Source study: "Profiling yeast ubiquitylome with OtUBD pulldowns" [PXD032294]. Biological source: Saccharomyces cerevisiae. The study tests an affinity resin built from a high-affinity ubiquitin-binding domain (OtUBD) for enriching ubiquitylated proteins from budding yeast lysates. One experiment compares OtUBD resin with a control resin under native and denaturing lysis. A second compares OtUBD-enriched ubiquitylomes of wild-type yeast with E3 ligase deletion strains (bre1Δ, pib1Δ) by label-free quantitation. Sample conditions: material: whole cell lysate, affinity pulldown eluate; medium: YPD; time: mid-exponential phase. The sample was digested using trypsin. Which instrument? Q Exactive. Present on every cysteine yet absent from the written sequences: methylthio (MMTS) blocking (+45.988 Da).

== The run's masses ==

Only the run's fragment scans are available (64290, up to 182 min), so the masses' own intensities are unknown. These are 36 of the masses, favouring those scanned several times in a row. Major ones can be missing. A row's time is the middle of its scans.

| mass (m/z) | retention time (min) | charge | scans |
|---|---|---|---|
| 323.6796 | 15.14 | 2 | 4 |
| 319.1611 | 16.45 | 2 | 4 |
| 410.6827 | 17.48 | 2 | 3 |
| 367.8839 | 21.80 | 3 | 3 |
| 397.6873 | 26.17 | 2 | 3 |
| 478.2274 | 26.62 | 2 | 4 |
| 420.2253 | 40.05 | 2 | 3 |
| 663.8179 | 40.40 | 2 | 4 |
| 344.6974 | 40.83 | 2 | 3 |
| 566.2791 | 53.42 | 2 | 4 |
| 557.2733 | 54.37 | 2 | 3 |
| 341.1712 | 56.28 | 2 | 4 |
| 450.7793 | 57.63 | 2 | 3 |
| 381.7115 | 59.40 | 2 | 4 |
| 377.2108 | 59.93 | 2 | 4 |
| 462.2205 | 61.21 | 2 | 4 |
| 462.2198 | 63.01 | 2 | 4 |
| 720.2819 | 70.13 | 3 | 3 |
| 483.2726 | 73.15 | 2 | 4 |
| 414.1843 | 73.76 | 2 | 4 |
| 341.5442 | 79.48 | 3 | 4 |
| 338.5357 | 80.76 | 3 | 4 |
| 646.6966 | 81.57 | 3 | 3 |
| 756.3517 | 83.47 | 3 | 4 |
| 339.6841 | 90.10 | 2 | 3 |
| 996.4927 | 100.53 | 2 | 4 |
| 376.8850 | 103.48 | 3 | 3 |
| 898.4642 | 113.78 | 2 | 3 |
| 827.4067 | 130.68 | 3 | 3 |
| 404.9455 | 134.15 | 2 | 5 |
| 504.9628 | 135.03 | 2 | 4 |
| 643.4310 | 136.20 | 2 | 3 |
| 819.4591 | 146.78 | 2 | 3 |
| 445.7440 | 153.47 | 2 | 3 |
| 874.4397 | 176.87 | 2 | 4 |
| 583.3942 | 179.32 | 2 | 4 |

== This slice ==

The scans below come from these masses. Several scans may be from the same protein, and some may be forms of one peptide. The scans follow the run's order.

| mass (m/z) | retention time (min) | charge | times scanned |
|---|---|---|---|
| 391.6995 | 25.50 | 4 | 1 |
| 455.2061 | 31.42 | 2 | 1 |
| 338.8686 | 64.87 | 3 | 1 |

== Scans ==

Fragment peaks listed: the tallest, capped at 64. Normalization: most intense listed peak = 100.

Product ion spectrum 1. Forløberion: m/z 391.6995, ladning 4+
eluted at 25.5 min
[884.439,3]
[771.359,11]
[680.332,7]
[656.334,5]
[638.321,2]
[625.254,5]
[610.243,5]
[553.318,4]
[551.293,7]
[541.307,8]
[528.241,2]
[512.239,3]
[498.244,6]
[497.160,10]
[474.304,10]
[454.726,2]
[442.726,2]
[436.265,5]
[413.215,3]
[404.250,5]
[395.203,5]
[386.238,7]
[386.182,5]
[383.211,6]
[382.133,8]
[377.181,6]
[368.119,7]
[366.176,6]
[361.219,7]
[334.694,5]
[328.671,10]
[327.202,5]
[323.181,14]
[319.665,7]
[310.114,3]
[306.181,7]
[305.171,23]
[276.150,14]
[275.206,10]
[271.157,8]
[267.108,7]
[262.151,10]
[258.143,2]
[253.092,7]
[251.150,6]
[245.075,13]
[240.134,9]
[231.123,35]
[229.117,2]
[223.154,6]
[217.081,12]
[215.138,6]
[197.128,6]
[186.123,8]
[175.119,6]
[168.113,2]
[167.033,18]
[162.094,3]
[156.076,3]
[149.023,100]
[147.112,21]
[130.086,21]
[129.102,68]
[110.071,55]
Marked peaks: 147.11 y1+ | 275.21 y2+ | 404.25 y3+ | 541.31 y4+ | 271.16 y4++ | 656.33 y5+ | 328.67 y5++ | 771.36 y6+ | 386.18 y6++ | 884.44 y7+ | 442.73 y7++ | 186.12 b2+ | 323.18 b3+ | 162.09 b3++ | 436.27 b4+ | 551.29 b5+ | 276.15 b5++ | 680.33 b6+ | 454.73 b8++ | 512.24 b9++ | 129.10 y1-H2O+ | 130.09 y1-NH3+ | 386.24 y3-H2O+ | 262.15 y4-H2O++ | 638.32 y5-H2O+ | 319.67 y5-H2O++ | 377.18 y6-H2O++ | 498.24 y8-H2O++ | 168.11 b2-H2O+ | 305.17 b3-H2O+ | 217.08 int. DE-CO | 223.15 int. HI-CO | 229.12 int. ID | 240.13 int. EK-H2O | 245.08 int. DE | 251.15 int. HI | 253.09 int. DH | 258.14 int. EK | 267.11 int. HE | 366.18 int. HID | 368.12 int. DDH | 382.13 int. DHE | 395.20 int. HEK | 497.16 int. DDHE | 110.07 immonium H
Putative peptide: GKHIDELDDHEKK
How sure: very high, 99%

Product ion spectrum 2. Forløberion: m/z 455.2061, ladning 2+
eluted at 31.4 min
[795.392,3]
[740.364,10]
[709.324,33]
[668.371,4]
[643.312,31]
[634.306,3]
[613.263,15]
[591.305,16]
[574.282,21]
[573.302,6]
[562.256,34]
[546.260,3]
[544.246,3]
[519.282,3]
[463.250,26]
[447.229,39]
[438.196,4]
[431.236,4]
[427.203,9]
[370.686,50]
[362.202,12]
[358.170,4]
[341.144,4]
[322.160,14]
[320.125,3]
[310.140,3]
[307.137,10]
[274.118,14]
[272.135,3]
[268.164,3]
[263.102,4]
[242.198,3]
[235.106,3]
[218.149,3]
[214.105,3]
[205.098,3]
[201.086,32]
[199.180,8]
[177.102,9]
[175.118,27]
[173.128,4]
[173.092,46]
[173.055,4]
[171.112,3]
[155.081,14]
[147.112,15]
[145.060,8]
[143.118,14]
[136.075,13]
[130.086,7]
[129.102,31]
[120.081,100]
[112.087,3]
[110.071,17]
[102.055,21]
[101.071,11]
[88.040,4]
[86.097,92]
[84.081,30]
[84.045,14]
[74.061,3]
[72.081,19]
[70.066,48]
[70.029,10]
Marked peaks: 175.12 y1+ | 447.23 y4+ | 562.26 y5+ | 709.32 y6+ | 201.09 b2+ | 272.14 y2-NH3+ | 544.25 y5-H2O+ | 173.09 a2+ | 320.13 int. FDG | 74.06 immonium T | 84.05 immonium E-H2O | 88.04 immonium D | 102.06 immonium E | 112.09 immonium R-NH3 | 120.08 immonium F
Putative peptide: AEFDGTNR
How sure: very high, 99%

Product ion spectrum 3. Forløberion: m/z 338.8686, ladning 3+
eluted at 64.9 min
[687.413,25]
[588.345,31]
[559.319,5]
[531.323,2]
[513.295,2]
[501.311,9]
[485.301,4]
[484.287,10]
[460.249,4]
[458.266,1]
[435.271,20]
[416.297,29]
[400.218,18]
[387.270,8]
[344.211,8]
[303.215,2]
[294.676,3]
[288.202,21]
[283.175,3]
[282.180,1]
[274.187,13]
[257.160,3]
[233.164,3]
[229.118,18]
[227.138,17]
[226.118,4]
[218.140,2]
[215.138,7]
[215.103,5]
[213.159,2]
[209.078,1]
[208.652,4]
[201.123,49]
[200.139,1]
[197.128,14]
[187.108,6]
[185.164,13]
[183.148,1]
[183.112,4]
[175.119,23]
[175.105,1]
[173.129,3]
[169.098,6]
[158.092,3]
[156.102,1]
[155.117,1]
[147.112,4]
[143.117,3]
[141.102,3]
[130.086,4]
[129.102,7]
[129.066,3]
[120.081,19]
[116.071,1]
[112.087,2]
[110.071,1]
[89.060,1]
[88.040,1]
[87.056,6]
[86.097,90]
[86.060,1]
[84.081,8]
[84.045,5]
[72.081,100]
Marked peaks: 147.11 y1+ | 303.22 y2+ | 416.30 y3+ | 208.65 y3++ | 531.32 y4+ | 588.35 y5+ | 294.68 y5++ | 687.41 y6+ | 344.21 y6++ | 458.27 y8++ | 215.10 b2+ | 129.10 y1-H2O+ | 130.09 y1-NH3+ | 200.14 y3-NH3++ | 257.16 y4-H2O++ | 187.11 a2+ | 185.16 int. IV-CO | 201.12 int. DI-CO | 213.16 int. IV | 229.12 int. DI | 72.08 immonium V | 84.08 immonium K-NH3 | 86.10 immonium L/I | 88.04 immonium D | 112.09 immonium R-NH3
Putative peptide: VDIVGDIRK
How sure: very high, 99%

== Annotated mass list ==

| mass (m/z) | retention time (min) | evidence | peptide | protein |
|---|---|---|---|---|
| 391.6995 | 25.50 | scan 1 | GKHIDELDDHEKK | DYS1 |
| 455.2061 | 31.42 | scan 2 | AEFDGTNR | SSD1 |
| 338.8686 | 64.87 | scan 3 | VDIVGDIRK | DYS1 |

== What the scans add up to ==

- Scans 1 and 3: 2 peptides of Deoxyhypusine synthase (DYS1, P38791). These scans cover residues 77-89 and 278-286 of its 387 residues.